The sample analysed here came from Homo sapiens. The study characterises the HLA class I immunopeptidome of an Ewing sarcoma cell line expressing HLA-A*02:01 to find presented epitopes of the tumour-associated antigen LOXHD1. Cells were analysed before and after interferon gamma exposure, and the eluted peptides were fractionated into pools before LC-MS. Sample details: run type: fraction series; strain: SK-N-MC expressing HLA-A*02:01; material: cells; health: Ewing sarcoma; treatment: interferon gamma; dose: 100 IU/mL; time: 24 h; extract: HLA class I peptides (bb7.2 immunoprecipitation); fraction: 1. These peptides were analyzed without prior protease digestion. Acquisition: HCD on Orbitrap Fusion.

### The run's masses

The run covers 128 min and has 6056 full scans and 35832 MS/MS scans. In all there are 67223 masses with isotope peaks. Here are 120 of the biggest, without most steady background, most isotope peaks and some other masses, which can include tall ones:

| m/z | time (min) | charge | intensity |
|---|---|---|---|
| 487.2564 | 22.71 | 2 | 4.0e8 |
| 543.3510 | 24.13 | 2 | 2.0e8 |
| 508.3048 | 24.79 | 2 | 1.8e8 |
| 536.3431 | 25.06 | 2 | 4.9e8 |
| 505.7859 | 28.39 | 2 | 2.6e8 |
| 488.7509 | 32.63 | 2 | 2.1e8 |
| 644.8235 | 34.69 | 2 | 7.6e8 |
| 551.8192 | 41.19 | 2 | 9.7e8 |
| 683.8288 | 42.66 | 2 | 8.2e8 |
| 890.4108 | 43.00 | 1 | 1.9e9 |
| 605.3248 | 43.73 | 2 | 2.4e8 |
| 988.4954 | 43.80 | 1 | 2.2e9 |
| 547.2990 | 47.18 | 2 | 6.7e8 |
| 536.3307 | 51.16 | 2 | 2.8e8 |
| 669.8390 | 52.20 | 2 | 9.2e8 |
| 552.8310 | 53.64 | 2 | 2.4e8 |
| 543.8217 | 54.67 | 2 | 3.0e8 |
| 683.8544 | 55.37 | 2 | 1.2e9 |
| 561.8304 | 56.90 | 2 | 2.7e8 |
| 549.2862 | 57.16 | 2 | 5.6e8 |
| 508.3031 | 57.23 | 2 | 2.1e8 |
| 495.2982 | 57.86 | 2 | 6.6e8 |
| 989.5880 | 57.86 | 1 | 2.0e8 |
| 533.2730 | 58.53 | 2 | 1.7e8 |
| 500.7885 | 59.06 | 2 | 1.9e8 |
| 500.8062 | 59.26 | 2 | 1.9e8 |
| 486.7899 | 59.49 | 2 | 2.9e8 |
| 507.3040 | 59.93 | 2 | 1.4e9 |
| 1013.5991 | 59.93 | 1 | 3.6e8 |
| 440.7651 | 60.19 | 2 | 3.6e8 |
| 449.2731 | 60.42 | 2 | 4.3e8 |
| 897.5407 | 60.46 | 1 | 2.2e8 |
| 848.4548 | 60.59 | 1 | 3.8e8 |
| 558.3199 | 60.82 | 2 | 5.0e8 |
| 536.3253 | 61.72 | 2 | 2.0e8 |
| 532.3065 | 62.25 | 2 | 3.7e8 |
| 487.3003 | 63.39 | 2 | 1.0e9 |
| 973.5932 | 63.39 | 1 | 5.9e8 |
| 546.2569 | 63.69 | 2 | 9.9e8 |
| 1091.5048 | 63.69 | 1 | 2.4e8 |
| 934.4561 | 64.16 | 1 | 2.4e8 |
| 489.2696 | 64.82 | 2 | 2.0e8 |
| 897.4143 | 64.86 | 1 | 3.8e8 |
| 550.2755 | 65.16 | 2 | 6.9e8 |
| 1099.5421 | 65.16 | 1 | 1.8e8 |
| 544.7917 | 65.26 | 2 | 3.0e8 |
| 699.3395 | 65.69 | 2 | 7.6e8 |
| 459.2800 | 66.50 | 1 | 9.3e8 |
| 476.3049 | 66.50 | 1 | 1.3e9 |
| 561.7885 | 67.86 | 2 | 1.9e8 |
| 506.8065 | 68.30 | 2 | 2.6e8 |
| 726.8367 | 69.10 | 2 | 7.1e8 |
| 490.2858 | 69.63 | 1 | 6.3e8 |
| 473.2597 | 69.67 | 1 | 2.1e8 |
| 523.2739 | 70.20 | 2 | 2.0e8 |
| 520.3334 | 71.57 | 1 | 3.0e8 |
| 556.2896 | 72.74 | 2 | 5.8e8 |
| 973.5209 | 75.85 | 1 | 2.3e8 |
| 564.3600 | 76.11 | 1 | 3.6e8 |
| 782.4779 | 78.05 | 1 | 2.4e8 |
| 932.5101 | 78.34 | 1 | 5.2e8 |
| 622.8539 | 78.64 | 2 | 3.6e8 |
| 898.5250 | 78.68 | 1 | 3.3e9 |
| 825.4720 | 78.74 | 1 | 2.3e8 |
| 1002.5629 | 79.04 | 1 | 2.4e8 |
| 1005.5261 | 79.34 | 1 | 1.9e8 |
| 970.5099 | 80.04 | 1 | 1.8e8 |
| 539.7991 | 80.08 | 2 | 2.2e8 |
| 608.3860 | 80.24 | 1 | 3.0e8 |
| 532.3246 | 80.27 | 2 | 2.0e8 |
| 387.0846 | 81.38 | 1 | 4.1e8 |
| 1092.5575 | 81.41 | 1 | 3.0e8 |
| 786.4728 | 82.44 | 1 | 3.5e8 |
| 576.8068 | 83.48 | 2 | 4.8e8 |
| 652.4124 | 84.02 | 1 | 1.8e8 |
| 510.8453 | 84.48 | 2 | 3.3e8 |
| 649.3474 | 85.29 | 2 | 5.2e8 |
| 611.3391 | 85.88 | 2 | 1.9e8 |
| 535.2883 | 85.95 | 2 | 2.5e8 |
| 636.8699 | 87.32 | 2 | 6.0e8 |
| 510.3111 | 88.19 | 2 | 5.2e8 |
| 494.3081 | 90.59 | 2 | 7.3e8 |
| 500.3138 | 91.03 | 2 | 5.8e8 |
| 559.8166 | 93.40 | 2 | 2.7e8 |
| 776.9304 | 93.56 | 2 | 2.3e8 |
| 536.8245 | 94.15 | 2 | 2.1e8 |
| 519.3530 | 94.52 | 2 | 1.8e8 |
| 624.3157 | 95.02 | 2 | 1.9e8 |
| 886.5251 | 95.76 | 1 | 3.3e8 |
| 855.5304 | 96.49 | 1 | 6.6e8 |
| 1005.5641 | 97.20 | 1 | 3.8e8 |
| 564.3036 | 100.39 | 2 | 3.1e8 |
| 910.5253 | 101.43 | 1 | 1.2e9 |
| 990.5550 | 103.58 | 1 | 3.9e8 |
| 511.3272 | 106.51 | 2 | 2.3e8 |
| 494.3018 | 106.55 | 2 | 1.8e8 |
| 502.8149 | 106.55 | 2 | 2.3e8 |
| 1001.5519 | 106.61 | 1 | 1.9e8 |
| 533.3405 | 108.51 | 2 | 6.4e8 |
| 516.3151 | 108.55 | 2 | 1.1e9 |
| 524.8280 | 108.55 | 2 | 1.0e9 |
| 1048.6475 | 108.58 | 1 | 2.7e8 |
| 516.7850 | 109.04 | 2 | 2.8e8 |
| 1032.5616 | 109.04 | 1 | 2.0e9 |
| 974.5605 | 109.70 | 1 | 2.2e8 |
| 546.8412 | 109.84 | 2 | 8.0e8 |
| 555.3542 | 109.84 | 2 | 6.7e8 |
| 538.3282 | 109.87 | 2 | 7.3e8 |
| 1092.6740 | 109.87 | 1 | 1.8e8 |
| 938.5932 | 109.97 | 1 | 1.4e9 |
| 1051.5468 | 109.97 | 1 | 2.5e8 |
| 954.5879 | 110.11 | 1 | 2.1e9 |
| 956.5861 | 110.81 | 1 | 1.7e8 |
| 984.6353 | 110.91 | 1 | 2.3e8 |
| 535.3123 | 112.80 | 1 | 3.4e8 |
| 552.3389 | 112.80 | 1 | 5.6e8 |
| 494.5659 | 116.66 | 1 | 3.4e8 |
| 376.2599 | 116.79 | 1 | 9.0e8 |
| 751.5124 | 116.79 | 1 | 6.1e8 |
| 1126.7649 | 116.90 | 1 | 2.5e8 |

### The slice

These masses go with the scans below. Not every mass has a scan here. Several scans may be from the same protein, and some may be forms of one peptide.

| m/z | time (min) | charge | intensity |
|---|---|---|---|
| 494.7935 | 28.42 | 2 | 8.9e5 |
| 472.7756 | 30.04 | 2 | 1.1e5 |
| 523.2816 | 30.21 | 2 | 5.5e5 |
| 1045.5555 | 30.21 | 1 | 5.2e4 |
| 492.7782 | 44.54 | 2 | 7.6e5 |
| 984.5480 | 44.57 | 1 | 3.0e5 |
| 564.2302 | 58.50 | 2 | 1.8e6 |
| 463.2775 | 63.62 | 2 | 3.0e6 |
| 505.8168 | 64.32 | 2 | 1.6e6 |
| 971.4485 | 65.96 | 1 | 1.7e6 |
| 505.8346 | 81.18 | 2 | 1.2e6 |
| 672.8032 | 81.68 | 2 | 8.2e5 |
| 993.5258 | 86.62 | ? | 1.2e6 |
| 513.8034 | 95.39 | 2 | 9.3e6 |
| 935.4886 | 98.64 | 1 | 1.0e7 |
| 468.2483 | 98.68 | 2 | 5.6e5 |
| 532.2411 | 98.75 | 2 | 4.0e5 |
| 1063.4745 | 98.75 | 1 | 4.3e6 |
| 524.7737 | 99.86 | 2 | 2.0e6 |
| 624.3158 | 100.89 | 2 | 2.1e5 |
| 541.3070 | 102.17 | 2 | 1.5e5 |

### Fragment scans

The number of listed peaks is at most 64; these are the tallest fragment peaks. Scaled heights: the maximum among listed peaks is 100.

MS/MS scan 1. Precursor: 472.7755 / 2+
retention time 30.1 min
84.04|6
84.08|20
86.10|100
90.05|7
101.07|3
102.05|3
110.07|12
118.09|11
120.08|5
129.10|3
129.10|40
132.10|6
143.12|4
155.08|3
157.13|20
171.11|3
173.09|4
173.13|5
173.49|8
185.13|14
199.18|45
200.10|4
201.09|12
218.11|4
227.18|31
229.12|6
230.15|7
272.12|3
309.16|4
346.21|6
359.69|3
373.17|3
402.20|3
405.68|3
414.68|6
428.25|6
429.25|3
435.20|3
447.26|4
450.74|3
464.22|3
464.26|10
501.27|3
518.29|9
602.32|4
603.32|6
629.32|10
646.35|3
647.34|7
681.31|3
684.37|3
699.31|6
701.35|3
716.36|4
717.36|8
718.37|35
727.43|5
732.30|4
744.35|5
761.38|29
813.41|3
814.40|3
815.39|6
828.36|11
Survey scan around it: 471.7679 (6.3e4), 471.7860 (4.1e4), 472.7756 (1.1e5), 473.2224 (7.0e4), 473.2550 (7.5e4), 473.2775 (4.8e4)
Call: LLAEATKQA - 99%
Protein: Histone-lysine N-methyltransferase NSD3 (NSD3, Q9BZ95)
Fragment annotation:
mz,ion
84.04,immonium E-H2O
84.08,immonium K-NH3
86.10,immonium L/I
90.05,y1
101.07,immonium Q
102.05,immonium E
155.08,int. AT-H2O
157.13,int. LA-CO
173.09,int. AT
185.13,int. LA
199.18,a2
200.10,y2-H2O
201.09,y2-NH3
218.11,y2
227.18,b2
230.15,int. TK
272.12,int. AEA
346.21,y3
359.69,y7^2
373.17,int. AEAT
428.25,b8^2
429.25,y4-H2O
447.26,y4
464.26,precursor-NH3^2
501.27,y5-NH3
518.29,y5
629.32,y6-H2O
647.34,y6
701.35,y7-NH3
718.37,y7
727.43,b7

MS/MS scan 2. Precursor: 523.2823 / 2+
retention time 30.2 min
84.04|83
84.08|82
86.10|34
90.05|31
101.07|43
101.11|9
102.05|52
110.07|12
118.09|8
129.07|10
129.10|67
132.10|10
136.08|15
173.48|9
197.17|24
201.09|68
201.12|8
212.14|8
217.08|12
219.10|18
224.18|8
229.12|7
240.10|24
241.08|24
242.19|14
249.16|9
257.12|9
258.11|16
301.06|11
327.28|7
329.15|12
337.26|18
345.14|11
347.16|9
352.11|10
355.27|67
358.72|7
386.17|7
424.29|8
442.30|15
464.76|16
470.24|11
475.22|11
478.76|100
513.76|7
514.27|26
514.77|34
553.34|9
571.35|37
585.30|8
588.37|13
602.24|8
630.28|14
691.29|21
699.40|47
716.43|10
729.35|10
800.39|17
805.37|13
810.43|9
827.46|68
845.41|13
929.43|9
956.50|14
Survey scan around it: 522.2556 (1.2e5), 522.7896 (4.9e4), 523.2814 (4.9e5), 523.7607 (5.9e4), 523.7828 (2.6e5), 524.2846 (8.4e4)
Call: KLLSEQQEA - 99%
Protein: Leucine-rich repeat-containing protein 37B (LRRC37B, Q96QE4)
Fragment annotation:
mz,ion
84.04,immonium E-H2O
84.08,immonium K-NH3
86.10,immonium L/I
90.05,y1
101.07,immonium Q
101.11,a1
102.05,immonium E
201.09,y2-H2O
201.12,int. LS
217.08,int. SE
219.10,y2
224.18,b2-H2O
240.10,int. EQ-H2O
242.19,b2
257.12,int. QQ
258.11,int. EQ
327.28,a3
329.15,y3-H2O
337.26,b3-H2O
345.14,int. SEQ
347.16,y3
355.27,b3
386.17,int. EQQ
424.29,b4-H2O
442.30,b4
470.24,b8-NH3^2
475.22,y4
478.76,b8^2
514.27,precursor-H2O^2
514.77,precursor-NH3^2
553.34,b5-H2O
571.35,b5
691.29,y6
699.40,b6
810.43,b7-NH3
827.46,b7
956.50,b8

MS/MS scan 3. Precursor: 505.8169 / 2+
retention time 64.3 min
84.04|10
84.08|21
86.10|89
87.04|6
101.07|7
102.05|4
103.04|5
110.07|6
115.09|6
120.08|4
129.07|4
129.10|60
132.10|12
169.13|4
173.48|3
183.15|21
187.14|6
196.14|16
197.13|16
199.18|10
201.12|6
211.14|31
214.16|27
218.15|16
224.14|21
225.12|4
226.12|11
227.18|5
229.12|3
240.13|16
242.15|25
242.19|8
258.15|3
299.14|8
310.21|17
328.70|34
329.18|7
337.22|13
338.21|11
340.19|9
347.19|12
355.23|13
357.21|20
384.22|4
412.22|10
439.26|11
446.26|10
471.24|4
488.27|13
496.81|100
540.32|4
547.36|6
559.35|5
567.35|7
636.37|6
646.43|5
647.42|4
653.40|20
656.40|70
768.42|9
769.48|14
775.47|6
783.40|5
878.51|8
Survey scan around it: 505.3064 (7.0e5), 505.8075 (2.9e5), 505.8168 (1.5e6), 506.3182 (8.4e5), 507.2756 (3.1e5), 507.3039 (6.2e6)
Call: QLIPLVEKA - 99%
Protein: Ubiquitin carboxyl-terminal hydrolase isozyme L5 (UCHL5, Q9Y5K5)
Fragment annotation:
mz,ion
84.04,immonium E-H2O
84.08,immonium K-NH3
86.10,immonium L/I
101.07,a1
102.05,immonium E
183.15,int. IP-CO
199.18,int. LI-CO
201.12,y2-NH3
211.14,int. IP
214.16,a2
218.15,y2
224.14,b2-H2O
225.12,b2-NH3
227.18,int. LI
229.12,int. VE
240.13,int. EK-H2O
242.15,b2
258.15,int. EK
310.21,int. PLV
328.70,y6^2
329.18,y3-H2O
337.22,b3-H2O
338.21,b3-NH3
347.19,y3
355.23,b3
439.26,int. PLVE
446.26,y4
496.81,precursor-H2O^2
547.36,b5-H2O
559.35,y5
567.35,int. PLVEK
646.43,b6-H2O
647.42,b6-NH3
656.40,y6
769.48,y7
775.47,b7-H2O
Likely interfering peptide: KLPSNLPQL (2+, m/z 505.31): y1 132.10, b2 242.19, y3 357.21, b5 540.32, b6 653.40, y7 768.42, b8 878.51

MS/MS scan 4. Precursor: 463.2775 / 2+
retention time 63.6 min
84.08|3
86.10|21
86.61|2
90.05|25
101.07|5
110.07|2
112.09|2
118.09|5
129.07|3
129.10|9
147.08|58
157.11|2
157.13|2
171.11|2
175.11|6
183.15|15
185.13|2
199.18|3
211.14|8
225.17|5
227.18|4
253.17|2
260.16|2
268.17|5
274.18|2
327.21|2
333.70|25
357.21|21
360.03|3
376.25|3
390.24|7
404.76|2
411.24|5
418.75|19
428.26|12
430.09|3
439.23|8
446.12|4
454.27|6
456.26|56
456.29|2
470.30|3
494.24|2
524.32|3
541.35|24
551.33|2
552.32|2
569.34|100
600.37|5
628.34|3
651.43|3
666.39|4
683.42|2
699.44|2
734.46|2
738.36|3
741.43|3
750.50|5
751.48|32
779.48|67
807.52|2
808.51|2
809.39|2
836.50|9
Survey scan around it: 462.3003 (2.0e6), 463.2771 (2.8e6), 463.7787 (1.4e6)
Call: RLGELPLGA - 99%
Protein: Proline-rich protein 36 (PRR36, Q9H6K5)
Fragment annotation:
mz,ion
86.10,immonium L/I
90.05,y1
112.09,immonium R-NH3
129.07,y2-H2O
147.08,y2
171.11,int. LG
183.15,int. LP-CO
211.14,int. LP
253.17,b2-NH3
260.16,y3
268.17,int. PLG
327.21,b3
333.70,b6^2
357.21,y4
390.24,b7^2
418.75,b8^2
428.26,a4
439.23,b4-NH3
454.27,precursor-H2O^2
456.26,b4
470.30,y5
541.35,a5
551.33,b5-H2O
552.32,b5-NH3
569.34,b5
666.39,b6
751.48,a7
779.48,b7
836.50,b8

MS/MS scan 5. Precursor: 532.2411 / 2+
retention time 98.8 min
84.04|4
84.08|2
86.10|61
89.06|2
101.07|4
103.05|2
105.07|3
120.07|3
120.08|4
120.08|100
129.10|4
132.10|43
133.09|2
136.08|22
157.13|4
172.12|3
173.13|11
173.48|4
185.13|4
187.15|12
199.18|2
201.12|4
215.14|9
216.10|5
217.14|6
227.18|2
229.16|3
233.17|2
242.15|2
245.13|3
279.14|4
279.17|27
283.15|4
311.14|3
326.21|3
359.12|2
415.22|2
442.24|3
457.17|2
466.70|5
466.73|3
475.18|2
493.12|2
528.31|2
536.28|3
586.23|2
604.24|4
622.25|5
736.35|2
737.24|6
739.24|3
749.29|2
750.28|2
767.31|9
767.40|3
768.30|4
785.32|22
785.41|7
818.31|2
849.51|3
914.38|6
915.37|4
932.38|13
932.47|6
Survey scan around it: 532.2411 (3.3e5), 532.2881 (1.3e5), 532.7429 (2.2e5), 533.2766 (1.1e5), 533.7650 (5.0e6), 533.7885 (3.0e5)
Call: SQDGSFYFL - 99%
Protein: Acetyl-CoA carboxylase 1 (ACACA, Q13085)
Fragment annotation:
mz,ion
84.04,immonium Q-NH3
86.10,immonium L/I
101.07,immonium Q
120.08,immonium F
132.10,y1
136.08,immonium Y
216.10,b2
279.17,y2
283.15,int. FY-CO
311.14,int. FY
442.24,y3
457.17,b5-H2O
475.18,b5
604.24,b6-H2O
622.25,b6
767.31,b7-H2O
768.30,b7-NH3
785.32,b7
914.38,b8-H2O
915.37,b8-NH3
932.38,b8
Likely interfering peptide: ALTEIQEFI (2+, m/z 532.29): b2 185.13, b4 415.22, b5 528.31, y4 536.28, b7 785.41, b8 932.47

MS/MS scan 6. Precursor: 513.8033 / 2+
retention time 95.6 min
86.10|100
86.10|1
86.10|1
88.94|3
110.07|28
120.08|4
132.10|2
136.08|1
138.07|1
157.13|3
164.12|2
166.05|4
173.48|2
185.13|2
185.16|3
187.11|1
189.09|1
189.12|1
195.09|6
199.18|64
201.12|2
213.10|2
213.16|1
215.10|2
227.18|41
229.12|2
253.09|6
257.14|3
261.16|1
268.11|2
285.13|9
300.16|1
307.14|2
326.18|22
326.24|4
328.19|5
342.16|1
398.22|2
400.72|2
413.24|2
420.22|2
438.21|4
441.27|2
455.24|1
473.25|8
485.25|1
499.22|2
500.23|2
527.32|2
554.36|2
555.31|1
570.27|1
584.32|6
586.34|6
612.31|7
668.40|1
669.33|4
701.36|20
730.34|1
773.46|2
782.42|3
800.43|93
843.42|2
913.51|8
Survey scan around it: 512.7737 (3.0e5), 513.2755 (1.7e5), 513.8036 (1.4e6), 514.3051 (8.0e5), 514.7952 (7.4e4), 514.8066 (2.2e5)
Call: IIVDIFHGL - 99%
Protein: Ubiquitin carboxyl-terminal hydrolase 15 (USP15, Q9Y4E8)
Fragment annotation:
mz,ion
86.10,immonium L/I
110.07,immonium H
120.08,immonium F
132.10,y1
185.16,int. IV-CO
187.11,int. VD-CO
189.12,y2
195.09,int. HG
199.18,a2
201.12,int. DI-CO
213.16,int. IV
215.10,int. VD
227.18,b2
229.12,int. DI
257.14,int. FH-CO
261.16,int. IF
285.13,int. FH
326.18,y3
326.24,b3
328.19,int. IVD
342.16,int. FHG
398.22,int. IFH
400.72,y7^2
441.27,b4
455.24,y4-H2O
473.25,y4
554.36,b5
586.34,y5
701.36,y6
782.42,y7-H2O
800.43,y7
913.51,y8

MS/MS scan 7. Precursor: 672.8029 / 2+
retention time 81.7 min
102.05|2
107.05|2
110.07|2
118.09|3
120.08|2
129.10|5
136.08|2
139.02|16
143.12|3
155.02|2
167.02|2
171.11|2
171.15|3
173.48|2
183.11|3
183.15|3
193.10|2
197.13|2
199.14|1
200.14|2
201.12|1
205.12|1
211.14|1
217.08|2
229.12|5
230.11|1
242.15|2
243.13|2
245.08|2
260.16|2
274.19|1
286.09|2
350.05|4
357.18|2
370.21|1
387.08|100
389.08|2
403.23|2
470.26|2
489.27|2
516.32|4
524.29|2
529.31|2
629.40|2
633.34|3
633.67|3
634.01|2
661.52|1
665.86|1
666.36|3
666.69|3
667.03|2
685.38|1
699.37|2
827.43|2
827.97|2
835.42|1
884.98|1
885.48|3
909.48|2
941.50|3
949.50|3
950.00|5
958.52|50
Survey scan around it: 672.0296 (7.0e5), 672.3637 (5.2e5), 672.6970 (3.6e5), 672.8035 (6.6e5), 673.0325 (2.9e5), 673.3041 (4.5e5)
Call: unidentified

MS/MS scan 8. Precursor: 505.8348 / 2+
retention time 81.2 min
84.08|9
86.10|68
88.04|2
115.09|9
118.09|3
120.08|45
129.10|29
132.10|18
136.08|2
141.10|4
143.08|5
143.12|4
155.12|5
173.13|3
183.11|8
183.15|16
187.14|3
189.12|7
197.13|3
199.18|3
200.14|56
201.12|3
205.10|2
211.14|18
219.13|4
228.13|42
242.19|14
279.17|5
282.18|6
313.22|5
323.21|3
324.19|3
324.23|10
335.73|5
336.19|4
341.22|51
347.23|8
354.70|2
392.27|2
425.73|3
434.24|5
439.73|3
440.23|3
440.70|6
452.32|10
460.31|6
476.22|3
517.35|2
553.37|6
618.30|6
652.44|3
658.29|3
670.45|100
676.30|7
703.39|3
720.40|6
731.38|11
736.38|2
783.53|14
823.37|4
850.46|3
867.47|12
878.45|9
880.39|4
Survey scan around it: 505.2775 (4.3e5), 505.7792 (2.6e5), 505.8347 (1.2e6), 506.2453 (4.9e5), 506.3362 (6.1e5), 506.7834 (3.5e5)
Call: NLIPILKTV - 99%
Protein: Non-receptor tyrosine-protein kinase TYK2 (TYK2, P29597)
Fragment annotation:
mz,ion
84.08,immonium K-NH3
86.10,immonium L/I
118.09,y1
183.15,int. IP-CO
200.14,a2
201.12,y2-H2O
211.14,int. IP
219.13,y2
228.13,b2
242.19,int. LK
313.22,a3
323.21,b3-H2O
324.19,b3-NH3
324.23,int. LIP
335.73,y6^2
341.22,b3
347.23,y3
392.27,y7^2
452.32,int. PILK
460.31,y4
553.37,int. PILKT
652.44,y6-H2O
670.45,y6
783.53,y7
Likely interfering peptide: AAFGRDLFL (2+, m/z 505.28): y1 132.10, b2 143.08, y2 279.17, b6 618.30, y6 720.40, b7 731.38, y7 867.47, b8 878.45

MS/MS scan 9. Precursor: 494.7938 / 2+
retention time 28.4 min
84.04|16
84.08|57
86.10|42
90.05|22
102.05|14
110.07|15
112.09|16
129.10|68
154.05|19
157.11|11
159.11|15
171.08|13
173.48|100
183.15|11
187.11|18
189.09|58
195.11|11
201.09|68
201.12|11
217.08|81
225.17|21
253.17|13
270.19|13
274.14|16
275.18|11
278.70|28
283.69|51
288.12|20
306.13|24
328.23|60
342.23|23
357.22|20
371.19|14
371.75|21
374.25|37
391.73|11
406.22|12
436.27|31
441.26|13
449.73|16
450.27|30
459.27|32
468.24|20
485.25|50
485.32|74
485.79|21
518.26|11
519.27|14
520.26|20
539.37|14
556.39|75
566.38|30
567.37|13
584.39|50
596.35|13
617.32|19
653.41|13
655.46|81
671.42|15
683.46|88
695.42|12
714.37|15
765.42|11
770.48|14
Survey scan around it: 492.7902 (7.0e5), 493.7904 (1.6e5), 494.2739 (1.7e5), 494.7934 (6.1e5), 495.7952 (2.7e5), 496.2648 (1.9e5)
Call: RLSKVVSEA - 99%
Protein: Zinc finger FYVE domain-containing protein 26 (ZFYVE26, Q68DK2)
Fragment annotation:
mz,ion
84.04,immonium E-H2O
84.08,immonium K-NH3
86.10,immonium L/I
90.05,y1
102.05,immonium E
112.09,immonium R-NH3
201.09,y2-H2O
253.17,b2-NH3
270.19,b2
283.69,b5-H2O^2
288.12,y3-H2O
306.13,y3
342.23,b6^2
357.22,b3
441.26,b8-H2O^2
450.27,b8^2
485.32,b4
485.79,precursor-H2O^2
556.39,a5
566.38,b5-H2O
567.37,b5-NH3
584.39,b5
655.46,a6
683.46,b6
770.48,b7
Likely interfering peptide: KM(ox)LEPPPSA (2+, m/z 493.25): y3 274.14, y4 371.19, y5 468.24, b4 518.26

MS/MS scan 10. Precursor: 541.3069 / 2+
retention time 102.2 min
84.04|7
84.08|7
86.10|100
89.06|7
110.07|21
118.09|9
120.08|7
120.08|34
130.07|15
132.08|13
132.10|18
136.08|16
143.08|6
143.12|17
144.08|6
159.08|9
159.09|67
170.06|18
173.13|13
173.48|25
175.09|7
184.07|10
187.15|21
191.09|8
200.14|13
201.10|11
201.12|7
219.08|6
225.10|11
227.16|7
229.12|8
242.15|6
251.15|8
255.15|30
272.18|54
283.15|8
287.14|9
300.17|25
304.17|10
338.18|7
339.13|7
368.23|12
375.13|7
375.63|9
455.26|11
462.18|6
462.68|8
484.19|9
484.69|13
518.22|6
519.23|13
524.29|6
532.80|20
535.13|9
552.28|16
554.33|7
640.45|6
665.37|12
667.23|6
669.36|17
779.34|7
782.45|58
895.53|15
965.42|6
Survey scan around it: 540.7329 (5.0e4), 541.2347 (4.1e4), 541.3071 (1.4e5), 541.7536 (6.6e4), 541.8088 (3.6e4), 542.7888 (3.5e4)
Call: WLLDVSHLV - 99%
Protein: Transmembrane protein 132A (TMEM132A, Q24JP5)
Fragment annotation:
mz,ion
86.10,immonium L/I
110.07,immonium H
118.09,y1
159.09,immonium W
201.12,int. LD-CO
225.10,int. SH
229.12,int. LD
251.15,int. HL
272.18,a2
300.17,b2
338.18,int. SHL
368.23,y3
455.26,y4
532.80,precursor-NH3^2
554.33,y5
669.36,y6
782.45,y7
895.53,y8

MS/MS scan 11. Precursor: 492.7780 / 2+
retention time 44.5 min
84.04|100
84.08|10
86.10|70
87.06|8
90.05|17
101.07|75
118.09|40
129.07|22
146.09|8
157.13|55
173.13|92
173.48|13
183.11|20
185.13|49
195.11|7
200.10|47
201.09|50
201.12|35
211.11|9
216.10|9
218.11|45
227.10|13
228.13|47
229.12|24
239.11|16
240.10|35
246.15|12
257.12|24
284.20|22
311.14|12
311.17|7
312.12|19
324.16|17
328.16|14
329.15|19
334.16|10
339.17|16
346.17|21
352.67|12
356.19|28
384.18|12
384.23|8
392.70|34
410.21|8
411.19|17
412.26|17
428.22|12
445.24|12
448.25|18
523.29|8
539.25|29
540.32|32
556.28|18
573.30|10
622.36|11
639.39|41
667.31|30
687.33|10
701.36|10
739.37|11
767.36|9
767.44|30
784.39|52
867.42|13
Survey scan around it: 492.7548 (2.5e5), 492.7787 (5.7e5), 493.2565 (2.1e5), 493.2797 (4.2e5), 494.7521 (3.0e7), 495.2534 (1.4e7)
Call: ALVQQVQQA - 99%
Protein: Zinc finger FYVE domain-containing protein 26 (ZFYVE26, Q68DK2)
Fragment annotation:
mz,ion
84.04,immonium Q-NH3
86.10,immonium L/I
90.05,y1
101.07,immonium Q
157.13,a2
185.13,b2
200.10,y2-H2O
201.09,y2-NH3
218.11,y2
284.20,b3
328.16,y3-H2O
329.15,y3-NH3
346.17,y3
356.19,int. VQQ
412.26,b4
428.22,y4-NH3
445.24,y4
523.29,b5-NH3
540.32,b5
556.28,y5-NH3
573.30,y5
622.36,b6-NH3
639.39,b6
701.36,y6
767.44,b7
Likely interfering peptide: SLPPESQQV (2+, m/z 492.75): y1 118.09, b2 201.12, y2 246.15, y6 687.33, b7 739.37, y7 784.39, b8 867.42

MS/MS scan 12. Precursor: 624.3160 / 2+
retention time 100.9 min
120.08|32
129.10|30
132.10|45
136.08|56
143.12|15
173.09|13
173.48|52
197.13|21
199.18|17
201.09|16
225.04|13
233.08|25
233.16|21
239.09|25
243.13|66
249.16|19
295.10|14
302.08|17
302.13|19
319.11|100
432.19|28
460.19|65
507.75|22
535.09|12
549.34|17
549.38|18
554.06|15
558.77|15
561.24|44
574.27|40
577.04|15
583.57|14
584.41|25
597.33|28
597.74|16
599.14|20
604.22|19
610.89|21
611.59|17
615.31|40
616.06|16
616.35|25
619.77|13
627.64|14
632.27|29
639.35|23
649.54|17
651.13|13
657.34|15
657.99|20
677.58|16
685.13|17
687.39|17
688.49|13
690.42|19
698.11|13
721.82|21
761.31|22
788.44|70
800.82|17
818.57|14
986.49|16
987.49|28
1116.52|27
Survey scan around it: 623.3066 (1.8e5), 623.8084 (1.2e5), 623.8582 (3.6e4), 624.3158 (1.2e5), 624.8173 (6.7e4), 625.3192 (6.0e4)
Call: unidentified

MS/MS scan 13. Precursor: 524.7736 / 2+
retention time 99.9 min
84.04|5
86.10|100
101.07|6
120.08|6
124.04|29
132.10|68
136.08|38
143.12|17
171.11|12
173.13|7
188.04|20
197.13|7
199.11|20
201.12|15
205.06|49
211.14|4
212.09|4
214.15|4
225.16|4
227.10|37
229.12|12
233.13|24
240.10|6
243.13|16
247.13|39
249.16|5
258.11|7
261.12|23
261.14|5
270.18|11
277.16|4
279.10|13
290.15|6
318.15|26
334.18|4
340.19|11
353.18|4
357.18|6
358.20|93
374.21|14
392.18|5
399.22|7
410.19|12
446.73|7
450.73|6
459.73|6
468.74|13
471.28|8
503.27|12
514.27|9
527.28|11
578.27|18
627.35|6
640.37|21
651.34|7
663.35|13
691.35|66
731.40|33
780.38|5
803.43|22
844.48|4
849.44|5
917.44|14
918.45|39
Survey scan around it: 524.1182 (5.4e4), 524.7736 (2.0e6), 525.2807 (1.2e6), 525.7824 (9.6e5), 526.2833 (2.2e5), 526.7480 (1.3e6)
Call: GM(ox)IPYLPEL - 99%
Protein: Transportin-1 (TNPO1, Q92973)
Fragment annotation:
mz,ion
84.04,immonium E-H2O
86.10,immonium L/I
132.10,y1
136.08,immonium Y
199.11,int. PE-CO
205.06,b2
211.14,int. IP
227.10,int. PE
233.13,int. PY-CO
243.13,y2-H2O
249.16,int. YL-CO
261.12,int. PY
261.14,y2
277.16,int. YL
290.15,a3
318.15,b3
340.19,y3-H2O
358.20,y3
374.21,int. IPY
471.28,y4
514.27,b5-CH4SO
578.27,b5
627.35,b6-CH4SO
663.35,a6
691.35,b6
731.40,y6
844.48,y7
917.44,b8
Likely interfering peptide: GLVEQLYDL (2+, m/z 525.28): b2 171.11, y2 247.13, b3 270.18, b4 399.22, y3 410.19, b5 527.28, b6 640.37, y5 651.34, y6 780.38, b7 803.43, b8 918.45

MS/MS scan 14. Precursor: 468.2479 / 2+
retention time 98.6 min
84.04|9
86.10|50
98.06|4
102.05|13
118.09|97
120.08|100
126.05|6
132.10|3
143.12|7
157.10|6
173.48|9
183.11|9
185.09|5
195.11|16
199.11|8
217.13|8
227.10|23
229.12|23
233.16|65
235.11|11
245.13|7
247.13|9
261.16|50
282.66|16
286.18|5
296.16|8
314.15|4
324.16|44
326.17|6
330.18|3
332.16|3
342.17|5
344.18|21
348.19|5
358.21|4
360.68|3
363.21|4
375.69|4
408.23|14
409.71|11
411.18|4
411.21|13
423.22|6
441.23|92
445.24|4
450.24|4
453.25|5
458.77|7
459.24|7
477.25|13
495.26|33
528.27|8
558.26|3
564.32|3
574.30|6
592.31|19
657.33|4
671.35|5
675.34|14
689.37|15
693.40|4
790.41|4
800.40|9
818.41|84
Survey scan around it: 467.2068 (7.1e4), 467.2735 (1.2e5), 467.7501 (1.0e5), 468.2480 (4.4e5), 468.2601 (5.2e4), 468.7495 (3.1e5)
Call: FLFSPPEV - 99%
Protein: Transforming acidic coiled-coil-containing protein 3 (TACC3, Q9Y6A5)
Fragment annotation:
mz,ion
84.04,immonium E-H2O
86.10,immonium L/I
102.05,immonium E
118.09,y1
120.08,immonium F
157.10,int. SP-CO
185.09,int. SP
195.11,int. PP
199.11,int. PE-CO
227.10,int. PE
229.12,y2-H2O
233.16,a2
235.11,int. FS
247.13,y2
261.16,b2
314.15,int. FSP-H2O
324.16,int. PPE
326.17,y3-H2O
330.18,int. LFS-H2O
332.16,int. FSP
344.18,y3
348.19,int. LFS
408.23,b3
411.18,int. SPPE
423.22,y4-H2O
441.23,y4
445.24,int. LFSP
459.24,precursor-H2O^2
477.25,b4-H2O
495.26,b4
528.27,y5
564.32,a5
574.30,b5-H2O
592.31,b5
657.33,y6-H2O
671.35,b6-H2O
675.34,y6
689.37,b6
790.41,a7
800.40,b7-H2O
818.41,b7

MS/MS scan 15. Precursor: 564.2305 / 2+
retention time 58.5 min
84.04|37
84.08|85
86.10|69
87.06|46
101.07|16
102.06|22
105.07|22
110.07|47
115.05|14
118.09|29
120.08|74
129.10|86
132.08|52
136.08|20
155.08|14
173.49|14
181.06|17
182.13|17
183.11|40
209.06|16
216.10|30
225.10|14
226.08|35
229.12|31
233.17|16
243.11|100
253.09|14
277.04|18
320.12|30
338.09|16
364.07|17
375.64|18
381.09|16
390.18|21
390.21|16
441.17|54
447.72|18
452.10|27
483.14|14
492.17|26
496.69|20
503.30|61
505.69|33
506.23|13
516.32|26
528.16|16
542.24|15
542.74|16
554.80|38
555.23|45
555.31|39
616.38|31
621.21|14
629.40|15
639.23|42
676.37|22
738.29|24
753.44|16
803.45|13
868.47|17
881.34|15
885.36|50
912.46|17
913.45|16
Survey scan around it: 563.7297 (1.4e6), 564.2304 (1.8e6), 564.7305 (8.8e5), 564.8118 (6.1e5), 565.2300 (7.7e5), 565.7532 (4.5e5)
Call: not identified

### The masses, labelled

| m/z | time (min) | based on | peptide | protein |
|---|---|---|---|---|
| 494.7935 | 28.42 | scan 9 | RLSKVVSEA | ZFYVE26 |
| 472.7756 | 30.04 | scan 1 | LLAEATKQA | NSD3 |
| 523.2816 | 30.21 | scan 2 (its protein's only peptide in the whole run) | KLLSEQQEA | LRRC37B (rests on one peptide) |
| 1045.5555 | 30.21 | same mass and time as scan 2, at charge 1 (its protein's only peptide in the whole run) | KLLSEQQEA | LRRC37B (rests on one peptide) |
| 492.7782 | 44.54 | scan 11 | ALVQQVQQA | ZFYVE26 |
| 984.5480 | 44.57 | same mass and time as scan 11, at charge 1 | ALVQQVQQA | ZFYVE26 |
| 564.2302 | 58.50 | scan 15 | unassigned | - |
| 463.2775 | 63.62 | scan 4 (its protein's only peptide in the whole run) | RLGELPLGA | PRR36 (rests on one peptide) |
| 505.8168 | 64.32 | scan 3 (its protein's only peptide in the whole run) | QLIPLVEKA | UCHL5 (rests on one peptide) |
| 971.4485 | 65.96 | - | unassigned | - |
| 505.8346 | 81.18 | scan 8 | NLIPILKTV | TYK2 |
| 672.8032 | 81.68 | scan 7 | unassigned | - |
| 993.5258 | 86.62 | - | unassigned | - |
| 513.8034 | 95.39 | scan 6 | IIVDIFHGL | USP15 |
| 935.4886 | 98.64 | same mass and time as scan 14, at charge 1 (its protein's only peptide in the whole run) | FLFSPPEV | TACC3 (rests on one peptide) |
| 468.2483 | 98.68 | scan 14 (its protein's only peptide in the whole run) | FLFSPPEV | TACC3 (rests on one peptide) |
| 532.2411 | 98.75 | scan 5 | SQDGSFYFL | ACACA |
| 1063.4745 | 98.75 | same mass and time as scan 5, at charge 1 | SQDGSFYFL | ACACA |
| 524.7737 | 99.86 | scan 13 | GM(ox)IPYLPEL | TNPO1 |
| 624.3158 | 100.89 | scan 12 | unassigned | - |
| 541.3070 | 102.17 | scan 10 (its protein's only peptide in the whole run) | WLLDVSHLV | TMEM132A (rests on one peptide) |

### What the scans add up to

- Scans 9 and 11: 2 peptides of Zinc finger FYVE domain-containing protein 26 (ZFYVE26, Q68DK2). These scans cover residues 728-736 and 2499-2507 of its 2539 residues.